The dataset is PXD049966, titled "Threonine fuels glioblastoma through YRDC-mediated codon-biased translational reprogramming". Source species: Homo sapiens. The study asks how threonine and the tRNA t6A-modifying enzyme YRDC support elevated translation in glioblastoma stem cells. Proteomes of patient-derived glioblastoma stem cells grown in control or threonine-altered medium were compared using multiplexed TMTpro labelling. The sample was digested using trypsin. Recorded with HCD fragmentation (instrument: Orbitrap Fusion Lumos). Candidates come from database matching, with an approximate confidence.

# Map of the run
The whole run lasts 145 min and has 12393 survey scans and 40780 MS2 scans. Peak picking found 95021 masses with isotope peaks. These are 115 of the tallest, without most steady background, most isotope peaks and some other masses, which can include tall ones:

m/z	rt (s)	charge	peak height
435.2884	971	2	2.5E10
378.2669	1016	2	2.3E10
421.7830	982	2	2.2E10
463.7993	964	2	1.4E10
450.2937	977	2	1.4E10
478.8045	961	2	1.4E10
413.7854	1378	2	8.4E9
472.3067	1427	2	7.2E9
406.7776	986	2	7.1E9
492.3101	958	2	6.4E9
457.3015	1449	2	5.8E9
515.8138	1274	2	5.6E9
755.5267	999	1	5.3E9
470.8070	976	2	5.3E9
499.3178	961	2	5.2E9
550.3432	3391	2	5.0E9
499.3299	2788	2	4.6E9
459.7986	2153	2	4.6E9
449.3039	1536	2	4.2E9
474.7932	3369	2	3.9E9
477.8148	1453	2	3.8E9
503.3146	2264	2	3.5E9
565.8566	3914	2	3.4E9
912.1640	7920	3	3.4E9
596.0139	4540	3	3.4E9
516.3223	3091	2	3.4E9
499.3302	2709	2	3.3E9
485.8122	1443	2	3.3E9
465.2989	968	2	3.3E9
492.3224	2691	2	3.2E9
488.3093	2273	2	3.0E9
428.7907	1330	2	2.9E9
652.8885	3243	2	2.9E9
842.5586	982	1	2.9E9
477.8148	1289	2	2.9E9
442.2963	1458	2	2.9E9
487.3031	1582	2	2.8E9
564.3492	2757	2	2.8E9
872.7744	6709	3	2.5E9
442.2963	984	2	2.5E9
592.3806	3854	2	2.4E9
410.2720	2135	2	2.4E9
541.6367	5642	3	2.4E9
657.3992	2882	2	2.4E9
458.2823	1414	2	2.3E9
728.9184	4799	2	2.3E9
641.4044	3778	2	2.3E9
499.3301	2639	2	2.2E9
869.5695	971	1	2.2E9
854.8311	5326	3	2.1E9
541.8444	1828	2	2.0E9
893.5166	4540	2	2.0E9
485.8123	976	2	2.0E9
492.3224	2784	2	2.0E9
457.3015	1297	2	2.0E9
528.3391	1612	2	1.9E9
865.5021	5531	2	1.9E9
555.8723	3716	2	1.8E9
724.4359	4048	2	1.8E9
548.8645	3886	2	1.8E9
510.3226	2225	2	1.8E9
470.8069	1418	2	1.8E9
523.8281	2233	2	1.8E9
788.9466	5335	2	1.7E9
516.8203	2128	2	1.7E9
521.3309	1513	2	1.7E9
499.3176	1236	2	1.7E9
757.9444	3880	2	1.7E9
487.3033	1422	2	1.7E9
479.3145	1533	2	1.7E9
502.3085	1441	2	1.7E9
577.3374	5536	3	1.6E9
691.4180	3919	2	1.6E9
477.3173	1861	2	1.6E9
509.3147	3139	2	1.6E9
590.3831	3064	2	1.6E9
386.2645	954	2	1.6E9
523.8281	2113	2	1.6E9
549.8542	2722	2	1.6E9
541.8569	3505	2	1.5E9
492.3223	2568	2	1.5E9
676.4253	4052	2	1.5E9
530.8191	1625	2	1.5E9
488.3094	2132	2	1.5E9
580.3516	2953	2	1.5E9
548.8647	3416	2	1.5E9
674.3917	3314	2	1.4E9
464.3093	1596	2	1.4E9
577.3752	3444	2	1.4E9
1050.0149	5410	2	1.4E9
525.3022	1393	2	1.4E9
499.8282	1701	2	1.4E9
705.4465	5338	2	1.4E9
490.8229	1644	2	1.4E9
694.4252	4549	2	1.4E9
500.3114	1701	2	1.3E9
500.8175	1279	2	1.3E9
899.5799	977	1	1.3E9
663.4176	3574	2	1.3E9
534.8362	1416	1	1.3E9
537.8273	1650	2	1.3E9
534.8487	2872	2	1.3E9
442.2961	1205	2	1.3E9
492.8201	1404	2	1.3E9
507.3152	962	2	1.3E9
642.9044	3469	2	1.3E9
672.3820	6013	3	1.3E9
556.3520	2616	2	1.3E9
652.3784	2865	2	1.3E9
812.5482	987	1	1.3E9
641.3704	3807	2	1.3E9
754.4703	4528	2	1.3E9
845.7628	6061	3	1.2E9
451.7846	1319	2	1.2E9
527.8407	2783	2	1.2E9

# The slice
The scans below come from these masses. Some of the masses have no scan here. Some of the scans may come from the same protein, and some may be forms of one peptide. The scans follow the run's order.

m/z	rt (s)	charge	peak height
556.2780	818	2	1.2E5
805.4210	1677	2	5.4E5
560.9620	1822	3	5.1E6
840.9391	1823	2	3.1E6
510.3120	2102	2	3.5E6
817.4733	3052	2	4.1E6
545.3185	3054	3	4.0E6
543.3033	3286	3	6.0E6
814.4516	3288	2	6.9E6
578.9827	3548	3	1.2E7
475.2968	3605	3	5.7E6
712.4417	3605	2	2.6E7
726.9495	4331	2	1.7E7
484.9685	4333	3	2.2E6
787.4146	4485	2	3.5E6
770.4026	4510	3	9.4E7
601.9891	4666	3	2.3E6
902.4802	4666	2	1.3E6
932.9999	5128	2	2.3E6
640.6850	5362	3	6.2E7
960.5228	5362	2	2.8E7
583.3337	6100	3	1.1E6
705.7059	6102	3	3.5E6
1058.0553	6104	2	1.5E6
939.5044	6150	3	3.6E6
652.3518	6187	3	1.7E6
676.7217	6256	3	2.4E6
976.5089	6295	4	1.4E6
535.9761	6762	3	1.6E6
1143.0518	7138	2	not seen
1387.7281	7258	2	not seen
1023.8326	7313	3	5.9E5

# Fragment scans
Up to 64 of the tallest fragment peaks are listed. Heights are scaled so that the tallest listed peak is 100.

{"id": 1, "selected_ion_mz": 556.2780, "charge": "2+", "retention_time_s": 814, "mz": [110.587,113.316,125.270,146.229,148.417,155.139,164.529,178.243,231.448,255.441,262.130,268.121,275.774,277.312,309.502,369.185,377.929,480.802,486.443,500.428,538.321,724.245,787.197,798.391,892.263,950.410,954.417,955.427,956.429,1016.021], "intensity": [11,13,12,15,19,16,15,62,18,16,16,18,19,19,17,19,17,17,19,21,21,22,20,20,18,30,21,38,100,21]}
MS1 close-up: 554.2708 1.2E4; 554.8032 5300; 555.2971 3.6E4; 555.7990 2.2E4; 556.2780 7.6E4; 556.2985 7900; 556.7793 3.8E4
Rank 1: unassigned

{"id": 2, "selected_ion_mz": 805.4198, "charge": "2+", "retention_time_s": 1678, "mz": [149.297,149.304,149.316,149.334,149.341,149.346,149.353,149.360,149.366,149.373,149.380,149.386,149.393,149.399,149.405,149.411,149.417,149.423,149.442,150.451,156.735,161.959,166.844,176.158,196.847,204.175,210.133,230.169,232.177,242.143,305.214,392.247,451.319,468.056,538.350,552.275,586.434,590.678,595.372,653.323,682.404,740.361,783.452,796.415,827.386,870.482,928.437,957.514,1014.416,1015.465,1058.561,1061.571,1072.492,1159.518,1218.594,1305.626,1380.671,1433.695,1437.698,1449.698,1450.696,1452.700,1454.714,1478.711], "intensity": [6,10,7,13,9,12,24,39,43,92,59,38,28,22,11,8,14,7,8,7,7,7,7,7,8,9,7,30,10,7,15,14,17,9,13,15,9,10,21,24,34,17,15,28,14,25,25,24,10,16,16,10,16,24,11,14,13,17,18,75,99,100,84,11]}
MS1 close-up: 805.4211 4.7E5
Rank 1: [TMTpro]-SC[Carbamidomethyl]TSSTSGSK[TMTpro]
Probability correct: 0.99
Labelled peaks: 451.319 y1; 538.350 y2; 595.372 y3; 682.404 y4; 783.452 y5; 870.482 y6; 957.514 y7; 1058.561 y8; 1218.594 y9; 392.247 b1; 552.275 b2; 653.323 b3; 740.361 b4; 827.386 b5; 928.437 b6; 1015.465 b7; 1072.492 b8; 1159.518 b9; 796.415 parent-H2O²⁺; 305.214 intact tag

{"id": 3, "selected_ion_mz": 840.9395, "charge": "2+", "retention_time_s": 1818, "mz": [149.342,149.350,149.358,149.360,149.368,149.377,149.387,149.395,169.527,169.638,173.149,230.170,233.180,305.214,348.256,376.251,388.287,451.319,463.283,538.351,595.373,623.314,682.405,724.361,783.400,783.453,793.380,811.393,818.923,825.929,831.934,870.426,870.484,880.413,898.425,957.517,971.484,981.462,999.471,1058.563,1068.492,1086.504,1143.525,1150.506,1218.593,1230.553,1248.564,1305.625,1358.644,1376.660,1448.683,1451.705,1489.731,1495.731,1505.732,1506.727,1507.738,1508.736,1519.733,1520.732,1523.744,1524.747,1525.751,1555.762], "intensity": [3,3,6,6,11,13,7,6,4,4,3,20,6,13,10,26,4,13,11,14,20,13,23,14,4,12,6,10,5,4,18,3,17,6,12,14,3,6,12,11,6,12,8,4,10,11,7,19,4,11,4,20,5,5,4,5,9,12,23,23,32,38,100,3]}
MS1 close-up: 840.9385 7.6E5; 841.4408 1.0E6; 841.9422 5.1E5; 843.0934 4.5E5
Relative to scan 2, this peptide measures about 71.04 Da heavier. Shared peaks include scan 2's y2, y3, y4, y5, y6, y7, y8 and y9. Shifted by that mass: that scan's b1 to 463.283 (b2 here), b2 to 623.314 (b3 here), b3 to 724.361 (b4 here), b4 to 811.393 (b5 here), b5 to 898.425 (b6 here).
Rank 1: [TMTpro]-ASC[Carbamidomethyl]TSSTSGSK[TMTpro]
Probability correct: 0.99
Labelled peaks: 451.319 y1; 538.351 y2; 595.373 y3; 682.405 y4; 783.453 y5; 870.484 y6; 957.517 y7; 1058.563 y8; 1218.593 y9; 1305.625 y10; 376.251 b1; 463.283 b2; 623.314 b3; 724.361 b4; 811.393 b5; 898.425 b6; 999.471 b7; 1086.504 b8; 1143.525 b9; 1230.553 b10; 793.380 b5-H2O; 880.413 b6-H2O; 981.462 b7-H2O; 1068.492 b8-H2O; 348.256 a1; 783.400 a5; 870.426 a6; 971.484 a7; 831.934 parent-H2O²⁺; 305.214 intact tag

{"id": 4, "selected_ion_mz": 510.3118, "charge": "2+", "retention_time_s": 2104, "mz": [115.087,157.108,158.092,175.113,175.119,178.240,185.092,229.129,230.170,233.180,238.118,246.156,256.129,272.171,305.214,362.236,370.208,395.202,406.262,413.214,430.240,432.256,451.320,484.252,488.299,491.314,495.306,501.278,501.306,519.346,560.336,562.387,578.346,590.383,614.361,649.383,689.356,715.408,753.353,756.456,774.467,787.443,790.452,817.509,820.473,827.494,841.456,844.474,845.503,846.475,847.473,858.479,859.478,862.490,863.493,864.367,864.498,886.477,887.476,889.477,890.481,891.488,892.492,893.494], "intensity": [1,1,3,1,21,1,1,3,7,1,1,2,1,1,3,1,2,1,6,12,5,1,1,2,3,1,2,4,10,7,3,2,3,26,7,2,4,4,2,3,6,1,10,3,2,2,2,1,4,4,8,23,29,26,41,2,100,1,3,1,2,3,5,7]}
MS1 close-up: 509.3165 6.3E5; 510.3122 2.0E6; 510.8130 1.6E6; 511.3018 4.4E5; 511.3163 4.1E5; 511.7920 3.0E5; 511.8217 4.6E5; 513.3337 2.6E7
Rank 1: [TMTpro]-TLAPSAR
Probability correct: 0.99
Labelled peaks: 175.119 y1; 246.156 y2; 430.240 y4; 501.278 y5; 614.361 y6; 406.262 b1; 519.346 b2; 590.383 b3; 774.467 b5; 845.503 b6; 157.108 y1-H2O; 158.092 y1-NH3; 229.129 y2-NH3; 413.214 y4-NH3; 484.252 y5-NH3; 756.456 b5-H2O; 827.494 b6-H2O; 562.387 a3; 817.509 a6; 501.306 parent-H2O²⁺; 238.118 APS-H2O internal; 256.129 APS internal; 305.214 intact tag

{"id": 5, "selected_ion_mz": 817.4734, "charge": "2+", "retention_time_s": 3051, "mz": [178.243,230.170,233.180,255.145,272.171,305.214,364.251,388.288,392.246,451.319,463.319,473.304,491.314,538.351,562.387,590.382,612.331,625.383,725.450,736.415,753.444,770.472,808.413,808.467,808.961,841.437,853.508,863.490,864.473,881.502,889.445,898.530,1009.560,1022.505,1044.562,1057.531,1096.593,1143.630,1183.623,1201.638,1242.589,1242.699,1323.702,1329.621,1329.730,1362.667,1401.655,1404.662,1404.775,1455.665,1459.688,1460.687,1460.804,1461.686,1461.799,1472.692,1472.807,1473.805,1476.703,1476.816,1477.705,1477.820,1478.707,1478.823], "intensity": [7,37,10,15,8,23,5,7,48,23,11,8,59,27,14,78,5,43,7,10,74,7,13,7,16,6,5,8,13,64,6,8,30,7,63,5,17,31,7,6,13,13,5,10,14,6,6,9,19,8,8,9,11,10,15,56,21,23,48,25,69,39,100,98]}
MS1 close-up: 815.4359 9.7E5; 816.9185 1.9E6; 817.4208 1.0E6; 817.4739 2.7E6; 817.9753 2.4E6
Rank 1: [TMTpro]-SVVYQQSSK[TMTpro]
Probability correct: 0.99
Labelled peaks: 451.319 y1; 538.351 y2; 625.383 y3; 1044.562 y6; 1143.630 y7; 1242.699 y8; 392.246 b1; 491.314 b2; 590.382 b3; 753.444 b4; 881.502 b5; 1009.560 b6; 1096.593 b7; 1183.623 b8; 736.415 y4-NH3; 473.304 b2-H2O; 863.490 b5-H2O; 864.473 b5-NH3; 364.251 a1; 463.319 a2; 562.387 a3; 725.450 a4; 853.508 a5; 808.467 parent-H2O²⁺; 808.961 parent-NH3²⁺; 305.214 intact tag

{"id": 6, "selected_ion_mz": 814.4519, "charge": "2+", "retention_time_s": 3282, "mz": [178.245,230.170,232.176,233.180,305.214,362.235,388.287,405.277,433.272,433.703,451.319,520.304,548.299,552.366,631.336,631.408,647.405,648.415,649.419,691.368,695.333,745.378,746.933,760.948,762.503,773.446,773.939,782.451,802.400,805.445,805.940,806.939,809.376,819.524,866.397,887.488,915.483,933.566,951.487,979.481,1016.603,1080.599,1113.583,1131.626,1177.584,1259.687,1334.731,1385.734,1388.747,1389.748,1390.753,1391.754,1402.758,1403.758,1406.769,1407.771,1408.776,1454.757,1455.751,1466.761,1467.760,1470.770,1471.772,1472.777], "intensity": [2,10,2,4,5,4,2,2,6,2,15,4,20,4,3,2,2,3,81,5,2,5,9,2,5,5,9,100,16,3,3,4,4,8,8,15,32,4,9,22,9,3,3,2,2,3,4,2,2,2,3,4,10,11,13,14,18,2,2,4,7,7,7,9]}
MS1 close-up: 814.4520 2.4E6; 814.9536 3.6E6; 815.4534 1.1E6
Rank 1: [TMTpro]-GADM[Oxidation]NGLPTK[TMTpro]
Probability correct: 0.99
Labelled peaks: 451.319 y1; 552.366 y2; 649.419 y3; 762.503 y4; 819.524 y5; 933.566 y6; 1080.599 y7; 362.235 b1; 433.272 b2; 548.299 b3; 695.333 b4; 809.376 b5; 866.397 b6; 979.481 b7; 1177.584 b9; 631.408 y3-H2O; 1016.603 y7-CH4SO; 1131.626 y8-CH4SO; 631.336 b4-CH4SO; 745.378 b5-CH4SO; 802.400 b6-CH4SO; 915.483 b7-CH4SO; 1113.583 b9-CH4SO; 405.277 a2; 520.304 a3; 951.487 a7; 782.451 parent-CH4SO²⁺; 805.445 parent-H2O²⁺; 805.940 parent-NH3²⁺; 305.214 intact tag

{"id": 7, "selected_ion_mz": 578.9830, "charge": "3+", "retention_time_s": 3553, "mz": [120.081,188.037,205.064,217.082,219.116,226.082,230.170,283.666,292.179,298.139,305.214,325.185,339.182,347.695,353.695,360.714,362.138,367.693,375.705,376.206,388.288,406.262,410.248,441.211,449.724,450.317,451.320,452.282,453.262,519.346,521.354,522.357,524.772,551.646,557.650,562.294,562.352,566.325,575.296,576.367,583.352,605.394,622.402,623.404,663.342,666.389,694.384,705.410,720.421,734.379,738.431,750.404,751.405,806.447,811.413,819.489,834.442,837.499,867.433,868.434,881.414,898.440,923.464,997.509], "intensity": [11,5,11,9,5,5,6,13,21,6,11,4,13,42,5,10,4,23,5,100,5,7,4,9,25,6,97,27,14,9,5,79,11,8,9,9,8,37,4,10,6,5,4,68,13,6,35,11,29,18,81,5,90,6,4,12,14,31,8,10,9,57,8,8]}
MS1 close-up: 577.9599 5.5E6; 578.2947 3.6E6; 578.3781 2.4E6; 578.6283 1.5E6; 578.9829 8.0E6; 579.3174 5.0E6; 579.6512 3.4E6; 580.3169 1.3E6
Rank 1: [TMTpro]-FNQGM[Oxidation]VDTAK[TMTpro]
Probability correct: 0.99
Labelled peaks: 451.320 y1; 522.357 y2; 623.404 y3; 738.431 y4; 837.499 y5; 452.282 b1; 566.325 b2; 694.384 b3; 751.405 b4; 898.440 b5; 997.509 b6; 605.394 y3-H2O; 720.421 y4-H2O; 360.714 y4-H2O²⁺; 819.489 y5-H2O; 410.248 y5-H2O²⁺; 734.379 b4-NH3; 834.442 b5-CH4SO; 881.414 b5-NH3; 666.389 a3; 557.650 parent-CH4SO³⁺; 205.064 GM[Oxidation] internal; 217.082 DT internal; 362.138 M[Oxidation]VD internal; 120.081 immonium F; 305.214 intact tag

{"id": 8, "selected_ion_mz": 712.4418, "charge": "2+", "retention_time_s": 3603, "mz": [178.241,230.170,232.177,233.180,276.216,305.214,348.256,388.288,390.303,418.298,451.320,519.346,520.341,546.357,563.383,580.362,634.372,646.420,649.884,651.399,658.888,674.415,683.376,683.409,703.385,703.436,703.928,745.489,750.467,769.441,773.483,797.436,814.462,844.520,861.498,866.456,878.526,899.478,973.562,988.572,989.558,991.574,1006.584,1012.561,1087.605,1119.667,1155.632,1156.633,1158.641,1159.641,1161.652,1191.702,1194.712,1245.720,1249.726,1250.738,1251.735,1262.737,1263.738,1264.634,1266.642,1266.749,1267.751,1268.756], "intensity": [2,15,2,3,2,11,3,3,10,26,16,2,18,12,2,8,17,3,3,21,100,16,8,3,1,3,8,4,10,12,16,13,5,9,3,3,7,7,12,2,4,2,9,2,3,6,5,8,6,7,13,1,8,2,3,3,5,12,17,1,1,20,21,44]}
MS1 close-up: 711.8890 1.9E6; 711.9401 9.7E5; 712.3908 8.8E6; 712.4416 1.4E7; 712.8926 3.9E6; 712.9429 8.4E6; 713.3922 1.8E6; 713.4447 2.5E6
Rank 1: [TMTpro]-LQQVAEK[TMTpro]
Probability correct: 0.99
Labelled peaks: 451.320 y1; 580.362 y2; 651.399 y3; 750.467 y4; 878.526 y5; 1006.584 y6; 418.298 b1; 546.357 b2; 674.415 b3; 773.483 b4; 844.520 b5; 973.562 b6; 634.372 y3-NH3; 861.498 y5-NH3; 988.572 y6-H2O; 989.558 y6-NH3; 390.303 a1; 646.420 a3; 745.489 a4; 703.436 parent-H2O²⁺; 703.928 parent-NH3²⁺; 305.214 intact tag

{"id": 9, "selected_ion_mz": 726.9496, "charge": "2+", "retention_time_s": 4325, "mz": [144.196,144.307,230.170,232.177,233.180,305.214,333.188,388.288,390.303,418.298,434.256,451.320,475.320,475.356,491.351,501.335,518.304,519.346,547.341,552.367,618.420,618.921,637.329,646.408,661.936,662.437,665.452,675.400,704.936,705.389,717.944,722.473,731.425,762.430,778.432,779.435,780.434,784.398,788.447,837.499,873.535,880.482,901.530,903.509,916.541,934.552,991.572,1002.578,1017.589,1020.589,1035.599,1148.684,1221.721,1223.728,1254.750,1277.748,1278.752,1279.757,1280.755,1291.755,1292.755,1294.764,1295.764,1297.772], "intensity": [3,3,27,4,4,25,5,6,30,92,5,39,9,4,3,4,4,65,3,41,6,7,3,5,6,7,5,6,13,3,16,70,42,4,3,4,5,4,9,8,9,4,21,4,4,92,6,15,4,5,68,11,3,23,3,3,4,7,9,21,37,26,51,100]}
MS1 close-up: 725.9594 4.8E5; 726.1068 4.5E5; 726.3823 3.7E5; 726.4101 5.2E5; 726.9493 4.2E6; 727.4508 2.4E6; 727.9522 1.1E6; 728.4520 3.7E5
Rank 1: [TMTpro]-ITPDGITK[TMTpro]
Probability correct: 0.99
Labelled peaks: 451.320 y1; 552.367 y2; 665.452 y3; 722.473 y4; 837.499 y5; 934.552 y6; 1035.599 y7; 518.304 y7²⁺; 418.298 b1; 519.346 b2; 731.425 b4; 788.447 b5; 901.530 b6; 1002.578 b7; 916.541 y6-H2O; 1017.589 y7-H2O; 501.335 b2-H2O; 390.303 a1; 491.351 a2; 873.535 a6; 717.944 parent-H2O²⁺; 305.214 intact tag

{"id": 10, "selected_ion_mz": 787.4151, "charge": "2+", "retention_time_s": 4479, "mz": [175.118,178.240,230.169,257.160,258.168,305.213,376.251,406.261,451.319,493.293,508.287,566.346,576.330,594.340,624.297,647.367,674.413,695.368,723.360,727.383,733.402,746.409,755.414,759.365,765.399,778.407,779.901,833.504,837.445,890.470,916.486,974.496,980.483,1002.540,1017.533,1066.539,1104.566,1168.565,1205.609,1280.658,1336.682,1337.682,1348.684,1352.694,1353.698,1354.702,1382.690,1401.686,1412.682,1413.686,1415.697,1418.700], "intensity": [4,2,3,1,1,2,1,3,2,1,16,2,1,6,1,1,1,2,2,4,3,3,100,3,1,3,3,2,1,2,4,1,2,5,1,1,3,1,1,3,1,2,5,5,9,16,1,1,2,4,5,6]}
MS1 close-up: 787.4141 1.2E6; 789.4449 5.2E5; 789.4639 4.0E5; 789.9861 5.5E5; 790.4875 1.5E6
Rank 1: [TMTpro]-TSTPM[Oxidation]IDSFVR
Probability correct: 0.98
Labelled peaks: 175.118 y1; 508.287 y4; 980.483 y8; 1168.565 y10; 406.261 b1; 493.293 b2; 594.340 b3; 1066.539 b7; 257.160 y2-NH3; 916.486 y8-CH4SO; 1017.533 y9-CH4SO; 1104.566 y10-CH4SO; 576.330 b3-H2O; 1002.540 b7-CH4SO; 566.346 a3; 755.414 parent-CH4SO²⁺; 778.407 parent-H2O²⁺; 305.213 intact tag

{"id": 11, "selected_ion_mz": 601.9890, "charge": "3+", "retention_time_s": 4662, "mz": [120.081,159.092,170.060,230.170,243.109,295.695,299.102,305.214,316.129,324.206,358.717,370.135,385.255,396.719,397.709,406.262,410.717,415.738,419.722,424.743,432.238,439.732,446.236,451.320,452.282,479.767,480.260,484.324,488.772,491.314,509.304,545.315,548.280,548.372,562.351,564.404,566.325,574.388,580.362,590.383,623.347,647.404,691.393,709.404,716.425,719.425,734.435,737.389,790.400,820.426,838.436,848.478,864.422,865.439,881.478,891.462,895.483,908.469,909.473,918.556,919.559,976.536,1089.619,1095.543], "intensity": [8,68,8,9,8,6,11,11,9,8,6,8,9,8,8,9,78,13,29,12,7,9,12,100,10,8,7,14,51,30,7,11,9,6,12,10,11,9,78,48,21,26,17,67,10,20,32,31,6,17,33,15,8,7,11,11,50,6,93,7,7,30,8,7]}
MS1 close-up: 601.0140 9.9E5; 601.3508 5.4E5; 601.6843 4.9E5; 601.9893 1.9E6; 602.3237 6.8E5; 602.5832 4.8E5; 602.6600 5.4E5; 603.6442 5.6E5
Rank 1: [TMTpro]-FGGGNTAWEEK[TMTpro]
Probability correct: 0.99
Labelled peaks: 451.320 y1; 580.362 y2; 709.404 y3; 895.483 y4; 452.282 b1; 509.304 b2; 566.325 b3; 623.347 b4; 737.389 b5; 838.436 b6; 909.473 b7; 1095.543 b8; 562.351 y2-H2O; 691.393 y3-H2O; 439.732 y4-NH3²⁺; 820.426 b6-H2O; 891.462 b7-H2O; 881.478 a7; 316.129 WE internal; 120.081 immonium F; 159.092 immonium W; 305.214 intact tag

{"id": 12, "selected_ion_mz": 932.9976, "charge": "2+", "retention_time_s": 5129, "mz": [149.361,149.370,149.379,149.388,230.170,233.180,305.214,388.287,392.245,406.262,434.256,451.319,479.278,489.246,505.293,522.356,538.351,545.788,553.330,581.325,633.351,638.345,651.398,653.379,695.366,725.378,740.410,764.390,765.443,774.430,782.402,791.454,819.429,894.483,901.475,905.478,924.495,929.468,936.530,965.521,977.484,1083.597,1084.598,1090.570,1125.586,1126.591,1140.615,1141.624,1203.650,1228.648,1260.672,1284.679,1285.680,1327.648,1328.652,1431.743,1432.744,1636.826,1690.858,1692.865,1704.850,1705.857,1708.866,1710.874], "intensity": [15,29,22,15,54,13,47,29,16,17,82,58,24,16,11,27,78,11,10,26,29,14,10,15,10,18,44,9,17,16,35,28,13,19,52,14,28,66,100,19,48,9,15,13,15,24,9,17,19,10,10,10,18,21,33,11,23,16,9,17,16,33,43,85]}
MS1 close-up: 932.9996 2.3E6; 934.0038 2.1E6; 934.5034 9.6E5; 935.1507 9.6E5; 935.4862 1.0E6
Rank 1: [TMTpro]-EFGSGFPVSDSK[TMTpro]
Probability correct: 0.99
Labelled peaks: 451.319 y1; 538.351 y2; 653.379 y3; 740.410 y4; 936.530 y6; 1083.597 y7; 1140.615 y8; 1284.679 y10; 1431.743 y11; 434.256 b1; 581.325 b2; 638.345 b3; 725.378 b4; 782.402 b5; 929.468 b6; 1125.586 b8; 1327.648 b10; 764.390 b5-H2O; 406.262 a1; 553.330 a2; 901.475 a6; 924.495 parent-NH3²⁺; 305.214 intact tag; 1328.652 b10 iso1

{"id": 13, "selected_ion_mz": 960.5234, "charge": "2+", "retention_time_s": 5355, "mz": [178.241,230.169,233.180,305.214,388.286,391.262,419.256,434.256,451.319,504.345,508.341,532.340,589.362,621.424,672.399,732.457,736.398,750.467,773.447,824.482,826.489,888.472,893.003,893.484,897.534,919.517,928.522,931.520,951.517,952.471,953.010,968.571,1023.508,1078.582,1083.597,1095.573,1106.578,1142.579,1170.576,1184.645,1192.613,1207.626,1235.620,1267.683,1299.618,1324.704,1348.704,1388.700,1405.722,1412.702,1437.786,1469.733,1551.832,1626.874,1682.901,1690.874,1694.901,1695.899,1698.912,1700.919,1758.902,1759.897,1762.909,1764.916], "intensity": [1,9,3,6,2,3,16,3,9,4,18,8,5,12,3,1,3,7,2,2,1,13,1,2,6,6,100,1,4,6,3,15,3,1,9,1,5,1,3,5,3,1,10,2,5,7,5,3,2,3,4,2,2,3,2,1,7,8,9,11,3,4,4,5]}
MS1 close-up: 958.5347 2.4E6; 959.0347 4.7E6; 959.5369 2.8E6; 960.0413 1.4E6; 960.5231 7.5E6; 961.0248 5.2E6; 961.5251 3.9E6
Rank 1: [TMTpro]-NLGM[Oxidation]TDAFELGK[TMTpro]
Probability correct: 0.99
Labelled peaks: 451.319 y1; 508.341 y2; 621.424 y3; 750.467 y4; 897.534 y5; 968.571 y6; 1083.597 y7; 1184.645 y8; 1388.700 y10; 419.256 b1; 532.340 b2; 589.362 b3; 736.398 b4; 952.471 b6; 1023.508 b7; 1170.576 b8; 1299.618 b9; 1412.702 b10; 1469.733 b11; 732.457 y4-H2O; 1267.683 y9-CH4SO; 1324.704 y10-CH4SO; 1437.786 y11-CH4SO; 672.399 b4-CH4SO; 773.447 b5-CH4SO; 888.472 b6-CH4SO; 1106.578 b8-CH4SO; 1235.620 b9-CH4SO; 1348.704 b10-CH4SO; 1405.722 b11-CH4SO; 391.262 a1; 504.345 a2; 1142.579 a8; 928.522 parent-CH4SO²⁺; 951.517 parent-H2O²⁺; 305.214 intact tag

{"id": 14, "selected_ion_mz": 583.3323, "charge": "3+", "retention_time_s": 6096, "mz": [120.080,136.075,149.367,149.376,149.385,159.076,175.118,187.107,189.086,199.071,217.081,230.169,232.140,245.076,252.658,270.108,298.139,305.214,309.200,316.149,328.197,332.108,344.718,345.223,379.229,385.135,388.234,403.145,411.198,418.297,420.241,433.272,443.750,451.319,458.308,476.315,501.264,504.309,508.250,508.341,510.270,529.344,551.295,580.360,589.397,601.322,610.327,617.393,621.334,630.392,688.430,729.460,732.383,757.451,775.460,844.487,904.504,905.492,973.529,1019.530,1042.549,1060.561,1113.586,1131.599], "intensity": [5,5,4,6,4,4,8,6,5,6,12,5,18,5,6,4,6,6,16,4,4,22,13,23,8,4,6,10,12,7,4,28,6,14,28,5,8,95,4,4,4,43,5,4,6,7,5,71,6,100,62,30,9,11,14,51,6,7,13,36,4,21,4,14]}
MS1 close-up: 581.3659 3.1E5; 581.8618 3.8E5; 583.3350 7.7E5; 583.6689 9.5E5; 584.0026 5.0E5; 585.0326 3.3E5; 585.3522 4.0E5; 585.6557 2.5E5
Rank 1: [TMTpro]-QALASEDVTALLGR
Probability correct: 0.99
Labelled peaks: 175.118 y1; 232.140 y2; 345.223 y3; 458.308 y4; 529.344 y5; 630.392 y6; 729.460 y7; 844.487 y8; 973.529 y9; 1060.561 y10; 1131.599 y11; 433.272 b1; 504.309 b2; 617.393 b3; 688.430 b4; 775.460 b5; 904.504 b6; 1019.530 b7; 328.197 y3-NH3; 1042.549 y10-H2O; 1113.586 y11-H2O; 757.451 b5-H2O; 476.315 a2; 589.397 a3; 159.076 AS internal; 189.086 SE-CO internal; 199.071 SE-H2O internal; 217.081 SE internal; 245.076 ED internal; 298.139 DVT-H2O internal; 316.149 DVT internal; 332.108 SED internal; 403.145 ASED internal; 305.214 intact tag

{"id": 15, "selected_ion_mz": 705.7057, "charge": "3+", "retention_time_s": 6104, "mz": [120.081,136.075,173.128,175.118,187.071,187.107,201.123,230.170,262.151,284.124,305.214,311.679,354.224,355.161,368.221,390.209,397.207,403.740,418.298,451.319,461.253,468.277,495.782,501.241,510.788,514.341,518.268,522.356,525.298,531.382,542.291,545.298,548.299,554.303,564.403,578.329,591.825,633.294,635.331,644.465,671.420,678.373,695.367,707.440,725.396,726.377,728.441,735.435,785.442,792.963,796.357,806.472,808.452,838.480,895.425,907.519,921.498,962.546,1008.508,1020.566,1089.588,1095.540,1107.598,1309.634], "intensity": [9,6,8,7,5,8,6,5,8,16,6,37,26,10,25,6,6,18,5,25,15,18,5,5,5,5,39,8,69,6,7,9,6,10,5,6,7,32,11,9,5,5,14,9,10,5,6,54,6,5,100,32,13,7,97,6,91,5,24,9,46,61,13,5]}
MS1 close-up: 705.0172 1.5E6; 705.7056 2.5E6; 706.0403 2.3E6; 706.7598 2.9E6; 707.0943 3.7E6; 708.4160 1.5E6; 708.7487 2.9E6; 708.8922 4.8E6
Rank 1: [TMTpro]-YGPIADVSIVYDQQSR
Probability correct: 0.99
Labelled peaks: 175.118 y1; 262.151 y2; 390.209 y3; 518.268 y4; 633.294 y5; 796.357 y6; 895.425 y7; 1008.508 y8; 1095.540 y9; 1309.634 y11; 468.277 b1; 525.298 b2; 735.435 b4; 806.472 b5; 921.498 b6; 1020.566 b7; 1107.598 b8; 501.241 y4-NH3; 1089.588 b8-H2O; 707.440 a4; 173.128 SI-CO internal; 187.071 AD internal; 187.107 VS internal; 201.123 SI internal; 397.207 PIAD internal; 136.075 immonium Y; 305.214 intact tag

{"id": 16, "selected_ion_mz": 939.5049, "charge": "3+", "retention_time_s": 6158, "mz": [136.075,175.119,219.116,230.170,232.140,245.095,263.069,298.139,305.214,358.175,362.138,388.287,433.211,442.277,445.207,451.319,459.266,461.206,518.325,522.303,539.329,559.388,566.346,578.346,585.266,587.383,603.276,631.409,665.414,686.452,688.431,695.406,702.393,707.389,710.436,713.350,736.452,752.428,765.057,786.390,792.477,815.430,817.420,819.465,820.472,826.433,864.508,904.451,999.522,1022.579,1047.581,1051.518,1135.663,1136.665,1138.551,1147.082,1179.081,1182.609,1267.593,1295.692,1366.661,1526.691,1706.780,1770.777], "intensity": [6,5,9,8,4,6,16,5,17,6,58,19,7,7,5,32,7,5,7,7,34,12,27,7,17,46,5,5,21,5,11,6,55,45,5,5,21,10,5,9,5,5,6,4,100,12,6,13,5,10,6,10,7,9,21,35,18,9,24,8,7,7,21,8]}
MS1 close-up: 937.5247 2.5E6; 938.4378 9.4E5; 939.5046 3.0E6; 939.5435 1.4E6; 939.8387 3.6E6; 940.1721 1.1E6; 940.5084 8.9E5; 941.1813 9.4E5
Rank 1: [TMTpro]-SSVELPPYSGTVLC[Carbamidomethyl]GTQAVDK[TMTpro]
Probability correct: 0.99
Labelled peaks: 451.319 y1; 566.346 y2; 665.414 y3; 736.452 y4; 864.508 y5; 1022.579 y7; 1182.609 y8; 1295.692 y9; 578.346 b3; 707.389 b4; 820.472 b5; 792.477 a5; 358.175 PPY internal; 445.207 PPYS internal; 603.276 PPYSGT internal; 136.075 immonium Y; 305.214 intact tag

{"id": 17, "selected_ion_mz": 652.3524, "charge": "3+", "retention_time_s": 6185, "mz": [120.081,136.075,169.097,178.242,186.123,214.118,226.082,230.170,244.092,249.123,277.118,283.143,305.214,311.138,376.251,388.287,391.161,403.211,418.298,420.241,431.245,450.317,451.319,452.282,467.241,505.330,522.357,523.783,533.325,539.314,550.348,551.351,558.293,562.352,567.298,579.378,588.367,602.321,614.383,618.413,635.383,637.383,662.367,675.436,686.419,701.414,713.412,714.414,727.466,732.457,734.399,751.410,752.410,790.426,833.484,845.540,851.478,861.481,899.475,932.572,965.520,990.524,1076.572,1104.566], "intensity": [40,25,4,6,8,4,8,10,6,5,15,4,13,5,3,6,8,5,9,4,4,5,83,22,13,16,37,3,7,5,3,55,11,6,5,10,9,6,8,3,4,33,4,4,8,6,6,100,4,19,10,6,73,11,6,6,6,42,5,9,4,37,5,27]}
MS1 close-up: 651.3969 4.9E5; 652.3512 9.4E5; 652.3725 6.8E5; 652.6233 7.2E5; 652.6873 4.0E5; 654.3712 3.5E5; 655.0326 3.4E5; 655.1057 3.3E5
Rank 1: [TMTpro]-FVYFENVDDAK[TMTpro]
Probability correct: 0.99
Labelled peaks: 451.319 y1; 522.357 y2; 637.383 y3; 752.410 y4; 851.478 y5; 965.520 y6; 452.282 b1; 551.351 b2; 714.414 b3; 861.481 b4; 990.524 b5; 1104.566 b6; 505.330 y2-NH3; 734.399 y4-H2O; 686.419 a3; 833.484 a4; 1076.572 a6; 186.123 NV-CO internal; 214.118 NV internal; 226.082 EN-H2O internal; 244.092 EN internal; 249.123 FE-CO internal; 277.118 FE internal; 283.143 YF-CO internal; 311.138 YF internal; 391.161 FEN internal; 120.081 immonium F; 136.075 immonium Y; 305.214 intact tag

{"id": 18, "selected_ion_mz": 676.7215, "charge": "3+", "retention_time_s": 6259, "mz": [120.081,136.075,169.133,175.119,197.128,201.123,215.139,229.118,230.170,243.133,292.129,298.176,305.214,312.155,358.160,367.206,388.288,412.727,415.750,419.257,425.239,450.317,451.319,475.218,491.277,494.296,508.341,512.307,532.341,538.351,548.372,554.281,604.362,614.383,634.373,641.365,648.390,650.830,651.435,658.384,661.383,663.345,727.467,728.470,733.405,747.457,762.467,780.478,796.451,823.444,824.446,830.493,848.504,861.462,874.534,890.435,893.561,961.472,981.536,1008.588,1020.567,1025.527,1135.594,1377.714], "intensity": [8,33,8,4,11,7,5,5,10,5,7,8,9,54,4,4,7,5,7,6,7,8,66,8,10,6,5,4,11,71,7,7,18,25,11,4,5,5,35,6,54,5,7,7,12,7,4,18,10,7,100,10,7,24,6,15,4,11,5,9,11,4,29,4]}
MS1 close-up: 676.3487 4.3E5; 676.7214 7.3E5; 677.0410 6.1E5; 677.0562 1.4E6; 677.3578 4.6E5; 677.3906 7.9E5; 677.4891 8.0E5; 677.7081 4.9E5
Rank 1: [TMTpro]-NIEYPVDLEISK[TMTpro]
Probability correct: 0.99
Labelled peaks: 451.319 y1; 538.351 y2; 651.435 y3; 780.478 y4; 893.561 y5; 1008.588 y6; 419.257 b1; 532.341 b2; 661.383 b3; 824.446 b4; 1020.567 b6; 1135.594 b7; 1377.714 b9; 762.467 y4-H2O; 796.451 y11-H2O²⁺; 169.133 PV-CO internal; 197.128 PV internal; 201.123 IS internal; 215.139 IE-CO internal; 229.118 DL internal; 243.133 IE internal; 312.155 PVD internal; 358.160 DLE internal; 425.239 PVDL internal; 475.218 YPVD internal; 554.281 PVDLE internal; 136.075 immonium Y; 305.214 intact tag

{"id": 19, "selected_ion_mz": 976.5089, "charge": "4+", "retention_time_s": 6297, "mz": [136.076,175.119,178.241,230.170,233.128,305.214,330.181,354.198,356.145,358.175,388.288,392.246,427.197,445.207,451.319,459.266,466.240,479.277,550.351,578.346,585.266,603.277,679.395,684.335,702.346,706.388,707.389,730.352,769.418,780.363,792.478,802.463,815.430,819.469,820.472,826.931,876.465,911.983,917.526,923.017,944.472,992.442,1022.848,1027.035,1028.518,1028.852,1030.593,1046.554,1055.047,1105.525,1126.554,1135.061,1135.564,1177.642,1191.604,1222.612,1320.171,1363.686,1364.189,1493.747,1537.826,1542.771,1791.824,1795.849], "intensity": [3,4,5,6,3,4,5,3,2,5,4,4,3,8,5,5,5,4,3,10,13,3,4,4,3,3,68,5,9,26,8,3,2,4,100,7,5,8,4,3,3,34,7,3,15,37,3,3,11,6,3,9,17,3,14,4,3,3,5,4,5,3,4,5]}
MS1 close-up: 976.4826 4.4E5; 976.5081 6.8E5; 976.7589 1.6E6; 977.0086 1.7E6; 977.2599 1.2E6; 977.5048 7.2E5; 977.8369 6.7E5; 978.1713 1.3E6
Against scan 16, the neutral mass is about 1086.51 Da heavier. Shared peaks include scan 16's b3, b4 and b5. Moved by the same mass: that scan's y1 to 1537.826 (y10 here).
Rank 1: [TMTpro]-SSVELPPYSGTVLC[Carbamidomethyl]GTQAVDK[TMTpro]LPDGQEYQR
Probability correct: 0.99
Labelled peaks: 175.119 y1; 466.240 y3; 780.363 y6; 992.442 y8; 1105.525 y9; 1537.826 y10; 769.418 y10²⁺; 826.931 y11²⁺; 876.465 y12²⁺; 911.983 y13²⁺; 1055.047 y16²⁺; 1135.061 y17²⁺; 1191.604 y18²⁺; 1320.171 y21²⁺; 1363.686 y22²⁺; 1493.747 y24²⁺; 1028.518 y25³⁺; 392.246 b1; 479.277 b2; 578.346 b3; 707.389 b4; 820.472 b5; 917.526 b6; 1177.642 b8; 1126.554 y17-NH3²⁺; 802.463 b5-H2O; 550.351 a3; 679.395 a4; 792.478 a5; 358.175 PPY internal; 445.207 PPYS internal; 603.277 PPYSGT internal; 136.076 immonium Y; 305.214 intact tag; 1028.852 y25³⁺ iso1; 1135.564 y17²⁺ iso1; 1364.189 y22²⁺ iso1

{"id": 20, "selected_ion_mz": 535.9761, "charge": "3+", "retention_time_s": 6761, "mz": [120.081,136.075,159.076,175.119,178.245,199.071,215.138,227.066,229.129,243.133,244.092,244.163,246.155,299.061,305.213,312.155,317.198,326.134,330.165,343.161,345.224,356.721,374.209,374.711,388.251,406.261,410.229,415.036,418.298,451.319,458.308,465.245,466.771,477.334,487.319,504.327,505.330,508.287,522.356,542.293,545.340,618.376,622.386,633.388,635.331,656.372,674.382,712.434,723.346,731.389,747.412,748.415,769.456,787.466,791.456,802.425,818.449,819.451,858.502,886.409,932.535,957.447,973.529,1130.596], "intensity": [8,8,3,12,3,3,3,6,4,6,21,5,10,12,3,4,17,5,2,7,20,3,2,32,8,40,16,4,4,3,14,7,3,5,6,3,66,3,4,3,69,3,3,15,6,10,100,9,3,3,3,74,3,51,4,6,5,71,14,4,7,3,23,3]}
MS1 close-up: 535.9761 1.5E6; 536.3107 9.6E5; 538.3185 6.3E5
Rank 1: [TMTpro]-TVQDALESLVAR
Probability correct: 0.99
Labelled peaks: 175.119 y1; 246.155 y2; 345.224 y3; 458.308 y4; 545.340 y5; 674.382 y6; 787.466 y7; 858.502 y8; 973.529 y9; 406.261 b1; 505.330 b2; 633.388 b3; 748.415 b4; 819.451 b5; 932.535 b6; 229.129 y2-NH3; 656.372 y6-H2O; 769.456 y7-H2O; 542.293 y10-H2O²⁺; 487.319 b2-H2O; 731.389 b4-NH3; 802.425 b5-NH3; 1130.596 b8-H2O; 477.334 a2; 791.456 a5; 215.138 LE-CO internal; 243.133 LE internal; 244.092 QD internal; 312.155 LES-H2O internal; 330.165 LES internal; 343.161 VQD internal; 305.213 intact tag

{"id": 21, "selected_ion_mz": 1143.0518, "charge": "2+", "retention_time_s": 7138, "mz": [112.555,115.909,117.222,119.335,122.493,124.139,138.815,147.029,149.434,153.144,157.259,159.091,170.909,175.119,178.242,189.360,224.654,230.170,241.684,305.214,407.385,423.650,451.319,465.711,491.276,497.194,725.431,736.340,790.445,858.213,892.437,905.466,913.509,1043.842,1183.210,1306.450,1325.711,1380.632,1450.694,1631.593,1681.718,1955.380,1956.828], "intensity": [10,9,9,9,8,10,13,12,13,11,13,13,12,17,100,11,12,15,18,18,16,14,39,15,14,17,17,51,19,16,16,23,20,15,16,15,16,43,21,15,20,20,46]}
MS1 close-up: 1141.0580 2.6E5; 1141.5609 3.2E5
Rank 1: [TMTpro]-GELWDTC[Carbamidomethyl]NIGVPWYDR
Probability correct: 0.99
Labelled peaks: 175.119 y1; 736.340 y5; 892.437 y7; 1380.632 y11; 491.276 b2; 790.445 b4; 905.466 b5; 1450.694 b10; 159.091 immonium W; 305.214 intact tag

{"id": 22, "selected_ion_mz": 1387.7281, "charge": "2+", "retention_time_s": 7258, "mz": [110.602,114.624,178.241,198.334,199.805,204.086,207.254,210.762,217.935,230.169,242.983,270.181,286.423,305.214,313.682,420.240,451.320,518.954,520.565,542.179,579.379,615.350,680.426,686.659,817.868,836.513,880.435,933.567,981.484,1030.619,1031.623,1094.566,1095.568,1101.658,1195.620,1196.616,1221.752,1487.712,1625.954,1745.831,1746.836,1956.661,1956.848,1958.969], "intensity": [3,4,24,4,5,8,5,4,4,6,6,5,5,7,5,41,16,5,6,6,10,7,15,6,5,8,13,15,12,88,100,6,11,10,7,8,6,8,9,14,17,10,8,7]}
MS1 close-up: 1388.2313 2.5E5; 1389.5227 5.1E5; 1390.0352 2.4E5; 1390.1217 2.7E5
Rank 1: [TMTpro]-DPTFDTITYEWAPPGVTQK[TMTpro]
Probability correct: 0.99
Labelled peaks: 451.320 y1; 579.379 y2; 680.426 y3; 836.513 y5; 933.567 y6; 1030.619 y7; 1101.658 y8; 420.240 b1; 880.435 b5; 981.484 b6; 1094.566 b7; 1195.620 b8; 1487.712 b10; 305.214 intact tag; 1031.623 y7 iso1; 1196.616 b8 iso1

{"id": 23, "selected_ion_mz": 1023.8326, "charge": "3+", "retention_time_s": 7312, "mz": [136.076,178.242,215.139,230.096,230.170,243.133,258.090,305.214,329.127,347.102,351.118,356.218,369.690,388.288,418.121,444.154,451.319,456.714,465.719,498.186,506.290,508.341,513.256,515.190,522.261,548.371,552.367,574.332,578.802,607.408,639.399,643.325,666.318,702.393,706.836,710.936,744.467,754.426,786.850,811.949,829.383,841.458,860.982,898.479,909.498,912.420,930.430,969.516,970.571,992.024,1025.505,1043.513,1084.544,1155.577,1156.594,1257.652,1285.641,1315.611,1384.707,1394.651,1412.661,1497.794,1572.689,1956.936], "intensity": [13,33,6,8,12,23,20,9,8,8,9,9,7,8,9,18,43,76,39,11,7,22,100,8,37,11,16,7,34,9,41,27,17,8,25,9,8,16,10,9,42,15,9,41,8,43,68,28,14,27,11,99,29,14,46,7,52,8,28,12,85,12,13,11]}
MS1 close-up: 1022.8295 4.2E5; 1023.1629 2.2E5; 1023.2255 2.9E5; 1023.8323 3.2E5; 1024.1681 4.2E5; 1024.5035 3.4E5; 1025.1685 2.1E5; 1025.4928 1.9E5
Rank 1: [TMTpro]-NSC[Carbamidomethyl]YTLLEVLC[Carbamidomethyl]PC[Carbamidomethyl]ADAGSDSTK[TMTpro]
Probability correct: 0.99
Labelled peaks: 451.319 y1; 552.367 y2; 639.399 y3; 754.426 y4; 841.458 y5; 898.479 y6; 969.516 y7; 1084.544 y8; 1155.577 y9; 1315.611 y10; 1412.661 y11; 706.836 y11²⁺; 1572.689 y12; 786.850 y12²⁺; 506.290 b2; 666.318 b3; 829.383 b4; 930.430 b5; 1043.513 b6; 1156.594 b7; 1285.641 b8; 1384.707 b9; 1497.794 b10; 1394.651 y11-H2O; 912.420 b5-H2O; 1025.505 b6-H2O; 1257.652 a8; 215.139 TL internal; 230.096 C[Carbamidomethyl]P-CO internal; 243.133 LE internal; 258.090 C[Carbamidomethyl]P internal; 329.127 PC[Carbamidomethyl]A internal; 347.102 C[Carbamidomethyl]AD internal; 356.218 LLE internal; 418.121 C[Carbamidomethyl]PC[Carbamidomethyl] internal; 444.154 PC[Carbamidomethyl]AD internal; 515.190 PC[Carbamidomethyl]ADA internal; 136.076 immonium Y; 305.214 intact tag

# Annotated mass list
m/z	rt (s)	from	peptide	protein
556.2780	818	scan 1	unknown	-
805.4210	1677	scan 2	[TMTpro]-SC[Carbamidomethyl]TSSTSGSK[TMTpro]	GYS1
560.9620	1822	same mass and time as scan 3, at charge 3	[TMTpro]-ASC[Carbamidomethyl]TSSTSGSK[TMTpro]	GYS1
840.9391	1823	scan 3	[TMTpro]-ASC[Carbamidomethyl]TSSTSGSK[TMTpro]	GYS1
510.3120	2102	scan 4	[TMTpro]-TLAPSAR	KDM5C
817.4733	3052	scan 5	[TMTpro]-SVVYQQSSK[TMTpro]	USP10
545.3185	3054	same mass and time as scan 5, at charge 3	[TMTpro]-SVVYQQSSK[TMTpro]	USP10
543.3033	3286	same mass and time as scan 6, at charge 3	[TMTpro]-GADM[Oxidation]NGLPTK[TMTpro]	C18orf32
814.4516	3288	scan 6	[TMTpro]-GADM[Oxidation]NGLPTK[TMTpro]	C18orf32
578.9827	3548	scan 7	[TMTpro]-FNQGM[Oxidation]VDTAK[TMTpro]	CRELD2
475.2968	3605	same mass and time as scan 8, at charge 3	[TMTpro]-LQQVAEK[TMTpro]	UAP1
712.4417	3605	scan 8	[TMTpro]-LQQVAEK[TMTpro]	UAP1
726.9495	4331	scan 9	[TMTpro]-ITPDGITK[TMTpro]	USP10
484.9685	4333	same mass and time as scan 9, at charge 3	[TMTpro]-ITPDGITK[TMTpro]	USP10
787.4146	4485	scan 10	[TMTpro]-TSTPM[Oxidation]IDSFVR	USP10
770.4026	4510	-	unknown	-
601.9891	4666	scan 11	[TMTpro]-FGGGNTAWEEK[TMTpro]	CRELD2
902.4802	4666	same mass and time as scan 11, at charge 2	[TMTpro]-FGGGNTAWEEK[TMTpro]	CRELD2
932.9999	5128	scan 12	[TMTpro]-EFGSGFPVSDSK[TMTpro]	KDM5C
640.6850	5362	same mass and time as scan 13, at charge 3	[TMTpro]-NLGM[Oxidation]TDAFELGK[TMTpro]	SERPINB6
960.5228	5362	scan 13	[TMTpro]-NLGM[Oxidation]TDAFELGK[TMTpro]	SERPINB6
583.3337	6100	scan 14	[TMTpro]-QALASEDVTALLGR	KDM5C
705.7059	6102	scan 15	[TMTpro]-YGPIADVSIVYDQQSR	TRA2B
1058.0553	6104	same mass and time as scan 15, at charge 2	[TMTpro]-YGPIADVSIVYDQQSR	TRA2B
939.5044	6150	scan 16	[TMTpro]-SSVELPPYSGTVLC[Carbamidomethyl]GTQAVDK[TMTpro]	USP10
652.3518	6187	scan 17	[TMTpro]-FVYFENVDDAK[TMTpro]	TRA2B
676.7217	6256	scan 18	[TMTpro]-NIEYPVDLEISK[TMTpro]	USP10
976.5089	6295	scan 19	[TMTpro]-SSVELPPYSGTVLC[Carbamidomethyl]GTQAVDK[TMTpro]LPDGQEYQR	USP10
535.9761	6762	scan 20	[TMTpro]-TVQDALESLVAR	USP10
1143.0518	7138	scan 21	[TMTpro]-GELWDTC[Carbamidomethyl]NIGVPWYDR	GYS1
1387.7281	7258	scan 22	[TMTpro]-DPTFDTITYEWAPPGVTQK[TMTpro]	LMCD1
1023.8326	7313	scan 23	[TMTpro]-NSC[Carbamidomethyl]YTLLEVLC[Carbamidomethyl]PC[Carbamidomethyl]ADAGSDSTK[TMTpro]	KDM5C (or a close relative)

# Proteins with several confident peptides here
- Scans 2, 3 and 21: 3 peptides of Glycogen [starch] synthase, muscle (GYS1, P13807). These scans cover residues 131-146 and 697-707 of its 737 residues.
- Scans 4, 12, 14 and 23: 4 peptides of Lysine-specific demethylase 5C (KDM5C, P41229). These scans cover residues 448-459, 937-943, 1093-1114 and 1294-1307 of its 1560 residues. 1 of the peptides could also come from a close relative.
- Scans 5, 9, 10, 16, 18, 19 and 20: 7 peptides of Ubiquitin carboxyl-terminal hydrolase 10 (USP10, Q14694). These scans cover residues 27-56, 99-106, 457-467, 612-620, 642-653 and 703-714 of its 798 residues.
- Scans 7 and 11: 2 peptides of Protein disulfide isomerase CRELD2 (CRELD2, Q6UXH1). These scans cover residues 41-50 and 53-63 of its 353 residues.
- Scans 15 and 17: 2 peptides of Transformer-2 protein homolog beta (TRA2B, P62995). These scans cover residues 141-156 and 163-173 of its 288 residues.